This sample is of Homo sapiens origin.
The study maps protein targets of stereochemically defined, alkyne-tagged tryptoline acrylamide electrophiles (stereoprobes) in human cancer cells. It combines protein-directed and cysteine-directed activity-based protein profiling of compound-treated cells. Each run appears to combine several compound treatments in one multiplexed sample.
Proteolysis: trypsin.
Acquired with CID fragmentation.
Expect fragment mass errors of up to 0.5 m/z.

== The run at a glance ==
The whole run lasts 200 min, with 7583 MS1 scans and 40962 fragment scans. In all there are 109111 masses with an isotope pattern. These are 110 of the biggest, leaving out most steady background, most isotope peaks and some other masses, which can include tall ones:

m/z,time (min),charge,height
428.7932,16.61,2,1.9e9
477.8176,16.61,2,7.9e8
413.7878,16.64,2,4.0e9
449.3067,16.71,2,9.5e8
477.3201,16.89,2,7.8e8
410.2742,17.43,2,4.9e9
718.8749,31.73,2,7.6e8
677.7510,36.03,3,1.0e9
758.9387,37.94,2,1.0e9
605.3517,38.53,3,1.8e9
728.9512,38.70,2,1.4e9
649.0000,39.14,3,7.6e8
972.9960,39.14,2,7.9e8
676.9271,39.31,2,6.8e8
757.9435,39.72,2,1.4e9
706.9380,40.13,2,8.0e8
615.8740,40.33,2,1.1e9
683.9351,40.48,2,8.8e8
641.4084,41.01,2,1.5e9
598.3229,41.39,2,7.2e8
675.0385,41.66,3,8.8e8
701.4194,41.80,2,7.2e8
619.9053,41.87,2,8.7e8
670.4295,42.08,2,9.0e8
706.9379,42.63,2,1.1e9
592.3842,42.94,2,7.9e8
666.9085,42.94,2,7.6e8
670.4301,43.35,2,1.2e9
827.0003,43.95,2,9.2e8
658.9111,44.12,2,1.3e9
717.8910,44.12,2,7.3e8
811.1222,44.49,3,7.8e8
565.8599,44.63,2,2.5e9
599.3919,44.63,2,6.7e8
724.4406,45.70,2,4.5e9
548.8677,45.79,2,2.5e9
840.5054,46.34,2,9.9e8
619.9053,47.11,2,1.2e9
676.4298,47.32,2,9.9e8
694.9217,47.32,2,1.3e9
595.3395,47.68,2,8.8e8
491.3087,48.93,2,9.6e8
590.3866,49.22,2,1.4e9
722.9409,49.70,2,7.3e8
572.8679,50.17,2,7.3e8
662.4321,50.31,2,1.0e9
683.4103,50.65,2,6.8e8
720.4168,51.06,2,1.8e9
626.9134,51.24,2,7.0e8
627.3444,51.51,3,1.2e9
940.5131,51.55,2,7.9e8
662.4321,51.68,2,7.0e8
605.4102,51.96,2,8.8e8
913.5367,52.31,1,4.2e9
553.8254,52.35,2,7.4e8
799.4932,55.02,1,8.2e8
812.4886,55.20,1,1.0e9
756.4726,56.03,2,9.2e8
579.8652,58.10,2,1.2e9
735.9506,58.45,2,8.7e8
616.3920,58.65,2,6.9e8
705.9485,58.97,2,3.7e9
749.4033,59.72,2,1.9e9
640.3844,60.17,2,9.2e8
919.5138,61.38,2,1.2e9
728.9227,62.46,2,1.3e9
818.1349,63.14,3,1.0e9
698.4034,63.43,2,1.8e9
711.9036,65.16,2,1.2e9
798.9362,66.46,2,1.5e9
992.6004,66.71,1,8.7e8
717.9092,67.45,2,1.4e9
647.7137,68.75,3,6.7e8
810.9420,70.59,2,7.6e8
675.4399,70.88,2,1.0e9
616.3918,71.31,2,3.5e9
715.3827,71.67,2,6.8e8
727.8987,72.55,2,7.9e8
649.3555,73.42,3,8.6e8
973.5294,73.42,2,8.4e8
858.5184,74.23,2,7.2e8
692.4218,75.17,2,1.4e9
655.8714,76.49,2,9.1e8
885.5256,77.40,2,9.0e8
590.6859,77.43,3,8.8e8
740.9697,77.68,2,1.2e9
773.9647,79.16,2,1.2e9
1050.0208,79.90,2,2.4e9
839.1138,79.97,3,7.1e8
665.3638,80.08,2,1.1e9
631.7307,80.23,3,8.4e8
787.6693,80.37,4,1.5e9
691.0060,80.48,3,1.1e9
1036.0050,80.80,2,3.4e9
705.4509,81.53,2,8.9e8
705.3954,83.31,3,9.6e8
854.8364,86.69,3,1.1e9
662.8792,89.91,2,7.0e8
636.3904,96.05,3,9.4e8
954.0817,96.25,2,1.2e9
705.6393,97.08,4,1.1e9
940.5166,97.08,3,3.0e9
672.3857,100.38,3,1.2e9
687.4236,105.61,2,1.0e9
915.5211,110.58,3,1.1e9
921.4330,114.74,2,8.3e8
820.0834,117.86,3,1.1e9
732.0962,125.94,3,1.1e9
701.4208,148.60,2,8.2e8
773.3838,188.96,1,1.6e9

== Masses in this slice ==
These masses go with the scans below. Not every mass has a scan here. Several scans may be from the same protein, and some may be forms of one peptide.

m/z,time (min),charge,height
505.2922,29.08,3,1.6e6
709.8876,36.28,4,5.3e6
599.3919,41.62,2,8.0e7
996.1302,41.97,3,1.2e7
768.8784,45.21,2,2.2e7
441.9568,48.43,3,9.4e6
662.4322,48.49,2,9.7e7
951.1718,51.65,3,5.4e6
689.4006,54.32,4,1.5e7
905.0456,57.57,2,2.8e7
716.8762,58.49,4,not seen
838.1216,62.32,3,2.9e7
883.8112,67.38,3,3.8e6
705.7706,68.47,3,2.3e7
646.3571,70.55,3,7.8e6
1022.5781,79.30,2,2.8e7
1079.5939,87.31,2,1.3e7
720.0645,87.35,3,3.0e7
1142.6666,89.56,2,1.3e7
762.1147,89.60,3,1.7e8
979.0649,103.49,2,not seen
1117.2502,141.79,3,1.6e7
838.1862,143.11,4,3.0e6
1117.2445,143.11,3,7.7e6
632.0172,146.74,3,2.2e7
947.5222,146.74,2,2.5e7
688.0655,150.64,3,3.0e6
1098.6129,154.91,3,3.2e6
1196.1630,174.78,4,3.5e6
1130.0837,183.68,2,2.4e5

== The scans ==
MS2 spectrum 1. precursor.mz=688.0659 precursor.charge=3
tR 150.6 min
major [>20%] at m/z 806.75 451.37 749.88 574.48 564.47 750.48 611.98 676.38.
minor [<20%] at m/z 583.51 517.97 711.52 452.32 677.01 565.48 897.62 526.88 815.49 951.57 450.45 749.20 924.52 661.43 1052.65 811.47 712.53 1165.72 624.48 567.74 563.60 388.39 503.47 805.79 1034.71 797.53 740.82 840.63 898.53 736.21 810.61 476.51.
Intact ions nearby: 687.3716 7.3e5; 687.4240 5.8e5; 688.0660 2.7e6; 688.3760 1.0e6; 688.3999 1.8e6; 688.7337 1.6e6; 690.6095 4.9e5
Rank 1: (tmtpro)-QFEELTLGEFLK(tmtpro), 99%
What each peak is: y_1 451.37; y_1 isotope 452.32; b_6-H2O++ 517.97; b_6++ 526.88; y_2 564.47; y_2 isotope 565.48; b_7-H2O++ 574.48; b_7++ 583.51; b_8++ 611.98; b_9++ 676.38; y_3 711.52; y_3 isotope 712.53; b_10++ 749.88; b_11-H2O++ 797.53; b_11++ 806.75; y_11++ 815.49; y_4 840.63; y_5 897.62; y_5 isotope 898.53; b_5 951.57; b_6 1052.65; b_7 1165.72

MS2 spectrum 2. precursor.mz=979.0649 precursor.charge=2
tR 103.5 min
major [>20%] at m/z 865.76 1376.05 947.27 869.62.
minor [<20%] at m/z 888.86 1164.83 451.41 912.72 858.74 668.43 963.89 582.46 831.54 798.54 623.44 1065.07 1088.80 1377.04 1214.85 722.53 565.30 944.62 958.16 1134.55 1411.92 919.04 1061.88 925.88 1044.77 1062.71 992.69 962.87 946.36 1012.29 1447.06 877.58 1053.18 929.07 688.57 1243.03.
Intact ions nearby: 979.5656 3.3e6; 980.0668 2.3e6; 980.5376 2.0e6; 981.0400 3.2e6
Rank 1: LNPADAPNPVVFVATK(tmtpro), 99%
What each peak is: y_1 451.41; b_6-NH3 565.30; b_6 582.46; y_3 623.44; y_10++ 688.57; y_4 722.53; y_14++ 865.76; y_5 869.62; b_11 1088.80; y_8 1164.83; y_10 1376.05; y_10 isotope 1377.04; y_11 1447.06

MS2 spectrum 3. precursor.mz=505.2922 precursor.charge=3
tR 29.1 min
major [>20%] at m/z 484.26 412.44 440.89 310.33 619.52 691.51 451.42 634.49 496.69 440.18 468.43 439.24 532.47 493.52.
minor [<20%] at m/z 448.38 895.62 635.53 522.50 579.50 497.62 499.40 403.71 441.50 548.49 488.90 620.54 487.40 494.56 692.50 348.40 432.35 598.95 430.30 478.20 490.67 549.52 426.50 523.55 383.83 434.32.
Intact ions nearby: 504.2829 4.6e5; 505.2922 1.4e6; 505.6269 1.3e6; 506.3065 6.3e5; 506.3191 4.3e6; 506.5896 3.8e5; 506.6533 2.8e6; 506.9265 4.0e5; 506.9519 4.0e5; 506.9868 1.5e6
Rank 1: (tmtpro)-M(ox)ENSLPAK(tmtpro), 90%
What each peak is: y_3++ 310.33; y_1-NH3 434.32; b_5-H2O++ 439.24; b_5++ 448.38; y_1 451.42; b_6++ 496.69; p-H2O+++ 499.40; y_2 522.50; y_2 isotope 523.55; y_3 619.52; y_3 isotope 620.54; b_5 895.62

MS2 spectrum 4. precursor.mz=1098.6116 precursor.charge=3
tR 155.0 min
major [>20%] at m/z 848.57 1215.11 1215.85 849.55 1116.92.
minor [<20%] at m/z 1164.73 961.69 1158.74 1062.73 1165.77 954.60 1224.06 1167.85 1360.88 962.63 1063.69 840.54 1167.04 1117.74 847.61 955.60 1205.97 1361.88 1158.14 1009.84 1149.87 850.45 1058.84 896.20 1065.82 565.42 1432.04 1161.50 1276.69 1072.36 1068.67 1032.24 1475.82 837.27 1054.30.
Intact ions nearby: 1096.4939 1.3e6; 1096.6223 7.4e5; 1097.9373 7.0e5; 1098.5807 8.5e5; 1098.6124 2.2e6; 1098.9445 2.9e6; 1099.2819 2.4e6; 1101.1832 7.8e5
Rank 1: (tmtpro)-SLYTANPLPVATTGVDLDVTLPGEGGK(tmtpro), 90%
What each peak is: y_3 565.42; b_5 840.54; y_6 848.57; y_6 isotope 849.55; b_6 954.60; b_6 isotope 955.60; y_7 961.69; y_7 isotope 962.63; b_17++ 1009.84; y_8 1062.73; y_8 isotope 1063.69; y_19++ 1065.82; b_19++ 1116.92; b_8 1164.73; b_8 isotope 1165.77; b_21-H2O++ 1215.11; b_21++ 1224.06; y_10 1276.69; b_10 1360.88; b_10 isotope 1361.88; b_11 1432.04

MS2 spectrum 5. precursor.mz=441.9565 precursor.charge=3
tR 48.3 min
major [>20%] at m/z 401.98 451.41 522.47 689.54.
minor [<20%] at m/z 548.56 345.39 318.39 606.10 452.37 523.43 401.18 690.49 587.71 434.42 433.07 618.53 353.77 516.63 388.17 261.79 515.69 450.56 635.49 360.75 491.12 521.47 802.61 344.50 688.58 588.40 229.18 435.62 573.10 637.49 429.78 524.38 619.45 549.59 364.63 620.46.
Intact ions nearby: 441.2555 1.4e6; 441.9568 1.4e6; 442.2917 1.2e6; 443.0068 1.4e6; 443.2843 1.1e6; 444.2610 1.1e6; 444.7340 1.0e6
Rank 1: (tmtpro)-EAIAIAK(tmtpro), 95%
What each peak is: y_2++ 261.79; y_3++ 318.39; b_4++ 345.39; y_4++ 353.77; b_5++ 401.98; y_1 451.41; y_1 isotope 452.37; y_2 522.47; y_2 isotope 523.43; y_3 635.49; b_4 689.54; b_4 isotope 690.49; b_5 802.61

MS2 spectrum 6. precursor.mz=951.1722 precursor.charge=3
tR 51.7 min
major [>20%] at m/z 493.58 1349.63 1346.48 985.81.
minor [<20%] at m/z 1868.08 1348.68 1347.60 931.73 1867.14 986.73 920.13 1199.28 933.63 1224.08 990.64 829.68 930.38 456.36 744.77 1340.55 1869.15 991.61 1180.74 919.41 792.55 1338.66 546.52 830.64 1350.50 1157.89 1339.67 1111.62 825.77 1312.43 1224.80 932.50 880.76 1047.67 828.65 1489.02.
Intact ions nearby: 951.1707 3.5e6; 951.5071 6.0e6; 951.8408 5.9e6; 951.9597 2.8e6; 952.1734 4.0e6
Rank 1: (tmtpro)-TSPNGNDTSSVSGWGDPK(tmtpro)PALR, 90%
What each peak is: y_4 456.36; b_2 or y_6++ 493.58; b_8++ 546.52; y_11++ 744.77; y_13-H2O++ 828.65; y_15++ 931.73; y_6 985.81; y_6 isotope 986.73; b_7 990.64; b_7 isotope 991.61; y_8 1157.89; y_21++ 1224.08; b_16 1867.14; b_16 isotope 1868.08

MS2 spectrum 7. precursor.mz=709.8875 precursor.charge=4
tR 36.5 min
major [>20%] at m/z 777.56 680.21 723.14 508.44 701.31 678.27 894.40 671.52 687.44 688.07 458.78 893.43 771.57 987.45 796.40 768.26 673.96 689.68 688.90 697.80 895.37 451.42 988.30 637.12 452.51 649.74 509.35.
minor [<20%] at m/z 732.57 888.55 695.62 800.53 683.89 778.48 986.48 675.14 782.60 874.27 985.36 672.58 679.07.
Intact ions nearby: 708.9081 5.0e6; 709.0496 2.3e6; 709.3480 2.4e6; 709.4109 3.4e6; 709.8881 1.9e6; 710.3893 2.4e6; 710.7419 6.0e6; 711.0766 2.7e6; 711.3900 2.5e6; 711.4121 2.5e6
Rank 1: (tmtpro)-VIHTGEK(tmtpro)PYNC(cam)EEYGK(tmtpro), 99%
What each peak is: y_1 451.42; y_2 508.44; y_2 isotope 509.35; y_3 671.52; y_3 isotope 672.58; y_8++ 683.89; b_7++ 687.44; y_9++ 732.57; y_4-H2O 782.60; b_15+++ 796.40; y_4 800.53

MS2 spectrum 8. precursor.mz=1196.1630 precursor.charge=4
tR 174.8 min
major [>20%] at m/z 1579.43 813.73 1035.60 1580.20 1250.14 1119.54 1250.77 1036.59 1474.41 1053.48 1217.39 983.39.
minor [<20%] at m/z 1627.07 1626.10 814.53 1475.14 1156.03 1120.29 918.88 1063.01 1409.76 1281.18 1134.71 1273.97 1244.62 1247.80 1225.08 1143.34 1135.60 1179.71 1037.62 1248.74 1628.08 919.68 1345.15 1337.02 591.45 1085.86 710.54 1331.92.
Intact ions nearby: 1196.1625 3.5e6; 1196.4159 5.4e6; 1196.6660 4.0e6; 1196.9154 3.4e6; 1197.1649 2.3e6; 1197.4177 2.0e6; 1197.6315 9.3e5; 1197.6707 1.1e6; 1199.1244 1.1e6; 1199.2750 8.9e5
Rank 1: DNK(tmtpro)IPSDLLDK(tmtpro)EFLPILQEEPLPPLALVPFTEEEQR, 90%
What each peak is: y_14++ 813.73; y_16++ 918.88; y_8 1035.60; y_8 isotope 1036.59; b_13++ 1063.01; b_14++ 1119.54; y_9 1134.71; y_9 isotope 1135.60; y_21++ 1225.08; y_10 1247.80; y_10 isotope 1248.74; b_28+++ 1250.14; b_17++ 1281.18; b_18++ 1345.15; b_19++ 1409.76; y_14 1626.10; y_14 isotope 1627.07

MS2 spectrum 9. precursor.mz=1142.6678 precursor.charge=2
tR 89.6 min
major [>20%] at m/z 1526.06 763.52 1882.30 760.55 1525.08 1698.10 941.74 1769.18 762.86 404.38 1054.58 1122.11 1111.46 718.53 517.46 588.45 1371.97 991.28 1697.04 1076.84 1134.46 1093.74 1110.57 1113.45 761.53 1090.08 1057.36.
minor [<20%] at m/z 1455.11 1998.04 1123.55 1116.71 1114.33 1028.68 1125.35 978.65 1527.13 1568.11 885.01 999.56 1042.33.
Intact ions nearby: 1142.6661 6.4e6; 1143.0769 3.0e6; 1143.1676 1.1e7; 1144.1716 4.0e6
Rank 1: (tmtpro)-VLAGDK(tmtpro)NFITAEELR, 99%
What each peak is: b_1 404.38; b_2 517.46; b_3 588.45; y_6 718.53; b_5 760.55; b_5 isotope 761.53; y_10++ 762.86; y_8 978.65; y_10 1525.08; y_12 1697.04

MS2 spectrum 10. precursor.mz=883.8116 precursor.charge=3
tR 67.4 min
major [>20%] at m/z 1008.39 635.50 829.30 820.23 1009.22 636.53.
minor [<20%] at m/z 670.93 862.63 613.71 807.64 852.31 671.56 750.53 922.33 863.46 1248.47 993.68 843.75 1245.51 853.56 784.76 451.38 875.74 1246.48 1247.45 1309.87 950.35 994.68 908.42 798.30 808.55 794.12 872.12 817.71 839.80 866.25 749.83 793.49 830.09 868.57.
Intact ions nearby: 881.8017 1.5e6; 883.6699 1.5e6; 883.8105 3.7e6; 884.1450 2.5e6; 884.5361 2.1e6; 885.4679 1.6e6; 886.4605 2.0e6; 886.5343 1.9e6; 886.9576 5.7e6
Rank 1: (tmtpro)-K(tmtpro)MEIDDGTSAWGDPSK(tmtpro), 99%
What each peak is: y_1 451.38; b_5++ 613.71; y_3 635.50; y_3 isotope 636.53; b_6++ 670.93; y_4 750.53; b_9++ 793.49; y_5 807.64; y_5 isotope 808.55; b_10-H2O++ 820.23; b_10++ 829.30; b_2 868.57; b_11++ 922.33; y_6 993.68; y_6 isotope 994.68; b_13++ 1008.39; y_10 1309.87

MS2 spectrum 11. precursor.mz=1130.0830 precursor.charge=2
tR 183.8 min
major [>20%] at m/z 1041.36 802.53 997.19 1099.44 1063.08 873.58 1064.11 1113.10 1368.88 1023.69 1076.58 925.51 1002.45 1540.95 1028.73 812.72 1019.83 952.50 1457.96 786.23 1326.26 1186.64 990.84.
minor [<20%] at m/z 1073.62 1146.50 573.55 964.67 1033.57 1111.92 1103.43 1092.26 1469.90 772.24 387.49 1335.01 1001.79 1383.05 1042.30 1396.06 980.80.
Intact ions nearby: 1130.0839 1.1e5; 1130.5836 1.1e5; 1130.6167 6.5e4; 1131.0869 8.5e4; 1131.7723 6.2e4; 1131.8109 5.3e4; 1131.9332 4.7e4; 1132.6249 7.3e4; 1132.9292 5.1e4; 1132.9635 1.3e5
Rank 1: (tmtpro)-DYVFIEFC(cam)VEDSK(tmtpro), 40%
What each peak is: y_6 1041.36; y_6 isotope 1042.30

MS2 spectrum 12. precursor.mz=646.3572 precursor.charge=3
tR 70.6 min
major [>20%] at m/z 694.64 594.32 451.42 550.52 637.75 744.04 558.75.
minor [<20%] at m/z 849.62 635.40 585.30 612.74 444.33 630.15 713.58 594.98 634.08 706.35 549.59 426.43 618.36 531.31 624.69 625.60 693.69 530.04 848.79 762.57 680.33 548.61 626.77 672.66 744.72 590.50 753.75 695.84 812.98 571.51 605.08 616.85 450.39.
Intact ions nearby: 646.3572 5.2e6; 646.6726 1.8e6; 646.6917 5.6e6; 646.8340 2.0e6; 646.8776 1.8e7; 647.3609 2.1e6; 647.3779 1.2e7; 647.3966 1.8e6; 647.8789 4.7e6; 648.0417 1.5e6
Rank 1: (tmtpro)-QLC(cam)FQDQYVK(tmtpro), 90%
What each peak is: y_1 451.42; y_2 550.52; b_7++ 612.74; b_8++ 694.64; b_3 706.35; y_3 713.58; b_9++ 744.04

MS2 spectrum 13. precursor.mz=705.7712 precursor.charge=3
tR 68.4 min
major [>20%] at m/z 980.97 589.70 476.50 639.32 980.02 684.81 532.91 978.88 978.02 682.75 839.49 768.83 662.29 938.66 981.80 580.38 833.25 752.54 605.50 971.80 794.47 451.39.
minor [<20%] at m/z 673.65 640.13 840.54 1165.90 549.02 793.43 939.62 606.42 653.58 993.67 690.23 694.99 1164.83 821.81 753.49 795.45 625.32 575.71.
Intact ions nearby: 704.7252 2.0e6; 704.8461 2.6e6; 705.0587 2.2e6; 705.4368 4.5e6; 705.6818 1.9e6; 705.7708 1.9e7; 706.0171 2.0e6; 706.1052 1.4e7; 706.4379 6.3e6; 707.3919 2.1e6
Rank 1: (tmtpro)-VK(tmtpro)DLIVSGDEK(tmtpro), 99%
What each peak is: y_1 451.39; b_3++ 476.50; b_4++ 532.91; y_2 580.38; b_5++ 589.70; b_6++ 639.32; b_7-H2O++ 673.65; b_7++ 682.75; y_4 752.54; y_4 isotope 753.49; b_9++ 768.83; b_10++ 833.25; y_5 839.49; y_5 isotope 840.54; y_6 938.66; y_6 isotope 939.62; y_8 1164.83

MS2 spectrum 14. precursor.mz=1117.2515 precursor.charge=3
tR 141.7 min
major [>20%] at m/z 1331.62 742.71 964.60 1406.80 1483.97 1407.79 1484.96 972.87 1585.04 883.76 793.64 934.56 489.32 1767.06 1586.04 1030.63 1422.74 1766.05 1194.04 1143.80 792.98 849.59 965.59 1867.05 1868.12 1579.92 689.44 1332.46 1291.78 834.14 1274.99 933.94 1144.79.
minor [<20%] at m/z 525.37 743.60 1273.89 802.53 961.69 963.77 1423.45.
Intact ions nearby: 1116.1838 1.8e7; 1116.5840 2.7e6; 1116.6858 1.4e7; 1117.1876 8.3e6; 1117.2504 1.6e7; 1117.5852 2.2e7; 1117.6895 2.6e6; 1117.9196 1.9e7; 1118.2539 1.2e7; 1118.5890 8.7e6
Rank 1: (tmtpro)-GYPNIDPETDPYVTPGSVINNLSINTVR, 90%
What each peak is: y_4 489.32; b_2 525.37; y_6 689.44; y_14++ 742.71; y_15++ 792.98; y_7 802.53; b_5 849.59; b_14++ 933.94; y_18-H2O++ 963.77; b_6 964.60; b_6 isotope 965.59; y_18++ 972.87; y_9 1030.63; y_10 1143.80; y_10 isotope 1144.79; y_22++ 1194.04; b_9-H2O 1273.89; b_21++ 1274.99; b_9 1291.78; b_22++ 1331.62; b_10 1406.80; b_10 isotope 1407.79; y_14 1483.97; y_14 isotope 1484.96; y_15 1585.04; y_15 isotope 1586.04; b_13 1766.05; b_13 isotope 1767.06; b_14 1867.05; b_14 isotope 1868.12

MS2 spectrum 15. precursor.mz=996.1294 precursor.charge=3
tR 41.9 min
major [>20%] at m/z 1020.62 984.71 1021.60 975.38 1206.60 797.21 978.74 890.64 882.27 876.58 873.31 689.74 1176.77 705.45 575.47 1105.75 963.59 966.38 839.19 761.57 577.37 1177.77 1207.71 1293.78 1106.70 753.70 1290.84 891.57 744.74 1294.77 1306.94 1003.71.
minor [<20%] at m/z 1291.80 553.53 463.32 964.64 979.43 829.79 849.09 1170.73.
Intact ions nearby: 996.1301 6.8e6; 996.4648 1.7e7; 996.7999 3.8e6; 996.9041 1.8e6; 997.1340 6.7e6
Rank 1: (tmtpro)-GGGVWESGAANSQSTSWGSGNGANSGGSR, 99%
What each peak is: y_5 463.32; b_9++ 553.53; b_4 575.47; y_6 577.37; y_8 705.45; b_13++ 753.70; b_5 761.57; b_14++ 797.21; y_18++ 849.09; y_10 876.58; b_16-H2O++ 882.27; b_6 890.64; b_6 isotope 891.57; y_11 963.59; y_11 isotope 964.64; b_17-H2O++ 975.38; y_12 1020.62; y_12 isotope 1021.60; b_9 1105.75; b_9 isotope 1106.70; b_10 1176.77; b_10 isotope 1177.77; y_13 or y_25++ 1206.60; b_11 1290.84; b_11 isotope 1291.80; y_14 1293.78; y_14 isotope 1294.77

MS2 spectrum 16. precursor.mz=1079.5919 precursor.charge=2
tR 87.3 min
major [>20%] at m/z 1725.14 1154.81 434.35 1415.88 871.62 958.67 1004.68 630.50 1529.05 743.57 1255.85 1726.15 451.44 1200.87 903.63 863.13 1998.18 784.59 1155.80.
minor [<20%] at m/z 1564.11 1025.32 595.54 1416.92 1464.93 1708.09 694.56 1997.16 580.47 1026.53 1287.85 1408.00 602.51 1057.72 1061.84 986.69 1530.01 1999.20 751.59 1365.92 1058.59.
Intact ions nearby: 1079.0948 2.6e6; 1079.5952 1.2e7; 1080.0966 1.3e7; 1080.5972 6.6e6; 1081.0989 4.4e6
Rank 1: (tmtpro)-EPVIC(cam)TPVSSGFEK(tmtpro), 99%
What each peak is: b_1 434.35; y_1 451.44; y_2 580.47; a_3 602.51; b_3 630.50; b_4 743.57; y_4 784.59; y_13++ 863.13; y_5 871.62; b_5 903.63; y_6 958.67; b_6-H2O 986.69; b_6 1004.68; y_7 1057.72; y_7 isotope 1058.59; y_8 1154.81; y_8 isotope 1155.80; b_8 1200.87; y_9 1255.85; b_9 1287.85; y_10 1415.88; y_10 isotope 1416.92; y_11 1529.05; y_11 isotope 1530.01; b_13 1708.09; y_13 1725.14; y_13 isotope 1726.15

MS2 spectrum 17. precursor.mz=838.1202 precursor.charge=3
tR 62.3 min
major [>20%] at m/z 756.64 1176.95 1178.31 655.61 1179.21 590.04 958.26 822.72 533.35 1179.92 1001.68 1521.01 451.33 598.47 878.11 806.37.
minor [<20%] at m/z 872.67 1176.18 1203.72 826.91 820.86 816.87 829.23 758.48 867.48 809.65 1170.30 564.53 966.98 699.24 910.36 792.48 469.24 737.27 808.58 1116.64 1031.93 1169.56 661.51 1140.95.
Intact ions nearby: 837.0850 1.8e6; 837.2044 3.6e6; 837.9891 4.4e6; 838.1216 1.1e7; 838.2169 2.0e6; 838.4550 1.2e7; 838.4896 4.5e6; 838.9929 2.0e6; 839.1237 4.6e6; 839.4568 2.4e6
Rank 1: (tmtpro)-K(tmtpro)AEQLMSDENC(cam)FK(tmtpro), 99%
What each peak is: y_1 451.33; b_4++ 533.35; b_5++ 590.04; y_2 598.47; b_6++ 655.61; b_7++ 699.24; b_8++ 756.64; y_3 758.48; b_2 808.58; b_9++ 820.86; y_4 872.67; b_10++ 878.11; b_11++ 958.26; y_5 1001.68; b_12++ 1031.93; y_6 1116.64; y_7 1203.72

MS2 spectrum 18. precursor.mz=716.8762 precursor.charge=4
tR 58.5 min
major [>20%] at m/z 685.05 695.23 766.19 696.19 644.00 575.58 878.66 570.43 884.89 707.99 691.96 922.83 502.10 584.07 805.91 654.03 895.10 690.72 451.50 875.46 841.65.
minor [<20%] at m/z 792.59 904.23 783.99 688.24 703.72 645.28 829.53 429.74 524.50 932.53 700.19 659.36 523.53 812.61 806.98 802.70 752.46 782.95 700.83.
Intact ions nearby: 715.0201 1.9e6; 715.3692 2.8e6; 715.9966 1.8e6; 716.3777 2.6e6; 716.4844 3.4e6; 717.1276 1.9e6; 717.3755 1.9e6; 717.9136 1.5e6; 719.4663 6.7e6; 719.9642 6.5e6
Rank 1: VNESSHYDLAFTDVHFK(tmtpro)PGQIR, 99%
What each peak is: y_6++ 502.10; b_9++ 523.53; y_5 570.43; y_7++ 575.58; y_8++ 644.00; y_14+++ 645.28; y_18+++ 812.61; y_19+++ 841.65; y_12++ 875.46; y_20+++ 884.89; y_21+++ or b_16-H2O++ 922.83

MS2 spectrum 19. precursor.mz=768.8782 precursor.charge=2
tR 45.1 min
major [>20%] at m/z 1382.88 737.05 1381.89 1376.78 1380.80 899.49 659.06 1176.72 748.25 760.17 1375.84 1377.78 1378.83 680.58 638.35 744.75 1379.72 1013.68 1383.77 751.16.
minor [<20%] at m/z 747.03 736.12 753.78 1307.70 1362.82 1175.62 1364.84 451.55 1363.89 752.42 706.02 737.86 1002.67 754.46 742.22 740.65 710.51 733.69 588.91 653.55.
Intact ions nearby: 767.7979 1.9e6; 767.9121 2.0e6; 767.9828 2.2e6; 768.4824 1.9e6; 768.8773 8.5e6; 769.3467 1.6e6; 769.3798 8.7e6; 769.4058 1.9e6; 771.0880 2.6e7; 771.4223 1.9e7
Rank 1: (tmtpro)-GSFSSENYWR, 99%
What each peak is: y_4 638.35; b_5-H2O 752.42; p-H2O++ 760.17; b_6 899.49; b_7 1013.68; y_9 1175.62; b_8 1176.72; b_9 1362.82; b_9 isotope 1363.89

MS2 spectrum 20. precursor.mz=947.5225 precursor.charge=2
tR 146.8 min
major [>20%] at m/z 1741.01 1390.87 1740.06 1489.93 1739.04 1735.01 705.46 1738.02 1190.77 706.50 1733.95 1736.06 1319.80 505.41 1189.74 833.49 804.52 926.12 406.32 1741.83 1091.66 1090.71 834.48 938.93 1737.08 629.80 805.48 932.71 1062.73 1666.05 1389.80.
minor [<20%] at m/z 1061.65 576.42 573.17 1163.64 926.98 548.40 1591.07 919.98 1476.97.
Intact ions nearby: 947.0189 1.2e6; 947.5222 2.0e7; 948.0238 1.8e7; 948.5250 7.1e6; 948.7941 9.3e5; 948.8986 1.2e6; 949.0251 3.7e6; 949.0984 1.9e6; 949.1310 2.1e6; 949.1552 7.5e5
Rank 1: (tmtpro)-TVAEVQETLAEMIR, 99%
What each peak is: b_1 406.32; b_2 505.41; a_3 or y_4 548.40; b_3 576.42; b_4 705.46; b_5 804.52; y_7 833.49; b_6 932.71; b_7 1061.65; y_9 1090.71; y_10 1189.74; y_12 1389.80

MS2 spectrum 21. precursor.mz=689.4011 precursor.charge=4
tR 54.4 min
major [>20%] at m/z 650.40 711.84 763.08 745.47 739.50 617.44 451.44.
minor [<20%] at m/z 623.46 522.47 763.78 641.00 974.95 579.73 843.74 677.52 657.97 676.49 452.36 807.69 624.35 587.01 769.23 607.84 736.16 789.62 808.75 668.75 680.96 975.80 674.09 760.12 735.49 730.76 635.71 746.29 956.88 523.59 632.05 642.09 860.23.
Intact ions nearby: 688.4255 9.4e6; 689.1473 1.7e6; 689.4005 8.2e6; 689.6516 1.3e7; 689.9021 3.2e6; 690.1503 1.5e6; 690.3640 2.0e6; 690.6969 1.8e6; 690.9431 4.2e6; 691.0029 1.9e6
Rank 1: (tmtpro)-SK(tmtpro)EELHQDC(cam)LVLATAK(tmtpro), 98%
What each peak is: y_1 451.44; y_1 isotope 452.36; y_2 522.47; y_2 isotope 523.59; b_10+++ 617.44; y_3 623.46; y_3 isotope 624.35; b_11+++ 650.40; y_4-H2O 676.49; y_4-NH3 677.52; y_10++ or b_13+++ 711.84; b_14+++ 745.47; y_5-H2O 789.62; b_11++ 974.95

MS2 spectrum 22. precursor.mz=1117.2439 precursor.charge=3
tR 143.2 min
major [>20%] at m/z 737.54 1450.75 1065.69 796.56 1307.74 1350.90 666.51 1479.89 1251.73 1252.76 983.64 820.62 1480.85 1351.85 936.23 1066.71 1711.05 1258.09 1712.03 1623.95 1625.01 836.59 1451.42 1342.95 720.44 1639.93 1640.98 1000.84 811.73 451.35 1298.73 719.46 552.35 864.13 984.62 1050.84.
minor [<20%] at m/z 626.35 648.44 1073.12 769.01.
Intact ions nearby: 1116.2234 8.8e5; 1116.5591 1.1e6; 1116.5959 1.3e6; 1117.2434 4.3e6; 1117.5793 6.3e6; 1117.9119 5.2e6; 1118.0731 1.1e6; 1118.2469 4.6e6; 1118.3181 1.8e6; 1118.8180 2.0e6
Rank 1: (tmtpro)-ITNYPTAWVEGSSPDSDLEFVANTK(tmtpro), 99%
What each peak is: y_1 451.35; y_2 552.35; b_8++ 626.35; y_3-H2O 648.44; y_3 666.51; y_4-H2O 719.46; y_4-NH3 720.44; y_4 737.54; b_11++ 769.01; b_4 796.56; y_12-H2O++ 811.73; y_12++ 820.62; y_5 836.59; y_13++ 864.13; y_15++ 936.23; y_6 983.64; y_6 isotope 984.62; y_16++ 1000.84; b_7 1065.69; b_7 isotope 1066.71; b_8 1251.73; b_8 isotope 1252.76; b_20++ 1258.09; b_22++ 1342.95; b_9 1350.90; b_9 isotope 1351.85; b_10 1479.89; b_10 isotope 1480.85; b_12 1623.95; b_12 isotope 1625.01; y_12 1639.93; y_12 isotope 1640.98; b_13 1711.05; b_13 isotope 1712.03

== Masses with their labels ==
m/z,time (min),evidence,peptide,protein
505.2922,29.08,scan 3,(tmtpro)-M(ox)ENSLPAK(tmtpro),GIGYF2
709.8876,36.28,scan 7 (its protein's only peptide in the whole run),(tmtpro)-VIHTGEK(tmtpro)PYNC(cam)EEYGK(tmtpro),ZNF430 (rests on one peptide)
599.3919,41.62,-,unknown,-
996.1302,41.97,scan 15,(tmtpro)-GGGVWESGAANSQSTSWGSGNGANSGGSR,TNRC6A
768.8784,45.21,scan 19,(tmtpro)-GSFSSENYWR,ALKBH5
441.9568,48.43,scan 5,(tmtpro)-EAIAIAK(tmtpro),GEMIN5
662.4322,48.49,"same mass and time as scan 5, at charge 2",(tmtpro)-EAIAIAK(tmtpro),GEMIN5
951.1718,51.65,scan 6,(tmtpro)-TSPNGNDTSSVSGWGDPK(tmtpro)PALR,TNRC6A
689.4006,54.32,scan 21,(tmtpro)-SK(tmtpro)EELHQDC(cam)LVLATAK(tmtpro),GEMIN5
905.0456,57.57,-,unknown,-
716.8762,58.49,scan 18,VNESSHYDLAFTDVHFK(tmtpro)PGQIR,TPP2
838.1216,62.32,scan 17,(tmtpro)-K(tmtpro)AEQLMSDENC(cam)FK(tmtpro),SIN3A
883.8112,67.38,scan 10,(tmtpro)-K(tmtpro)MEIDDGTSAWGDPSK(tmtpro),TNRC6A
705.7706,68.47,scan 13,(tmtpro)-VK(tmtpro)DLIVSGDEK(tmtpro),GEMIN5
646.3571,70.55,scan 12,(tmtpro)-QLC(cam)FQDQYVK(tmtpro),GEMIN5
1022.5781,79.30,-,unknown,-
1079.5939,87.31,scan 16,(tmtpro)-EPVIC(cam)TPVSSGFEK(tmtpro),GEMIN5
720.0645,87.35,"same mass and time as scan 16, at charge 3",(tmtpro)-EPVIC(cam)TPVSSGFEK(tmtpro),GEMIN5
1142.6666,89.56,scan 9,(tmtpro)-VLAGDK(tmtpro)NFITAEELR,ACTN4
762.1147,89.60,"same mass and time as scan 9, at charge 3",(tmtpro)-VLAGDK(tmtpro)NFITAEELR,ACTN4
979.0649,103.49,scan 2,LNPADAPNPVVFVATK(tmtpro),MTA2
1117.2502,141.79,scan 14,(tmtpro)-GYPNIDPETDPYVTPGSVINNLSINTVR,TNRC6A
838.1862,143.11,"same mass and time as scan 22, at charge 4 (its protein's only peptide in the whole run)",(tmtpro)-ITNYPTAWVEGSSPDSDLEFVANTK(tmtpro),OFD1 (rests on one peptide)
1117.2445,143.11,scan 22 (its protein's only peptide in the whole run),(tmtpro)-ITNYPTAWVEGSSPDSDLEFVANTK(tmtpro),OFD1 (rests on one peptide)
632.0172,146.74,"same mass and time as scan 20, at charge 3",(tmtpro)-TVAEVQETLAEMIR,GEMIN5
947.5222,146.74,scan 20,(tmtpro)-TVAEVQETLAEMIR,GEMIN5
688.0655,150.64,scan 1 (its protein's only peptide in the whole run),(tmtpro)-QFEELTLGEFLK(tmtpro),BIRC5 (rests on one peptide)
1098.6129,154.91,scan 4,(tmtpro)-SLYTANPLPVATTGVDLDVTLPGEGGK(tmtpro),AGO3
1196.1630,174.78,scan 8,DNK(tmtpro)IPSDLLDK(tmtpro)EFLPILQEEPLPPLALVPFTEEEQR,GIGYF2
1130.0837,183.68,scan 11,(tmtpro)-DYVFIEFC(cam)VEDSK(tmtpro) (only a guess),"PTGES3, if the peptide is right"

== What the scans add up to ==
- Scans 3 and 8: 2 peptides of GRB10-interacting GYF protein 2 (GIGYF2, Q6Y7W6). These scans cover residues 55-90 and 414-421 of its 1299 residues.
- Scans 5, 12, 13, 16, 20 and 21: 6 peptides of Gem-associated protein 5 (GEMIN5, Q8TEQ6). These scans cover residues 121-131, 802-815, 859-874, 971-980, 1006-1012 and 1373-1386 of its 1508 residues.
- Scans 6, 10, 14 and 15: 4 peptides of Trinucleotide repeat-containing gene 6A protein (TNRC6A, Q8NDV7). These scans cover residues 570-598, 770-791, 998-1013 and 1620-1647 of its 1962 residues.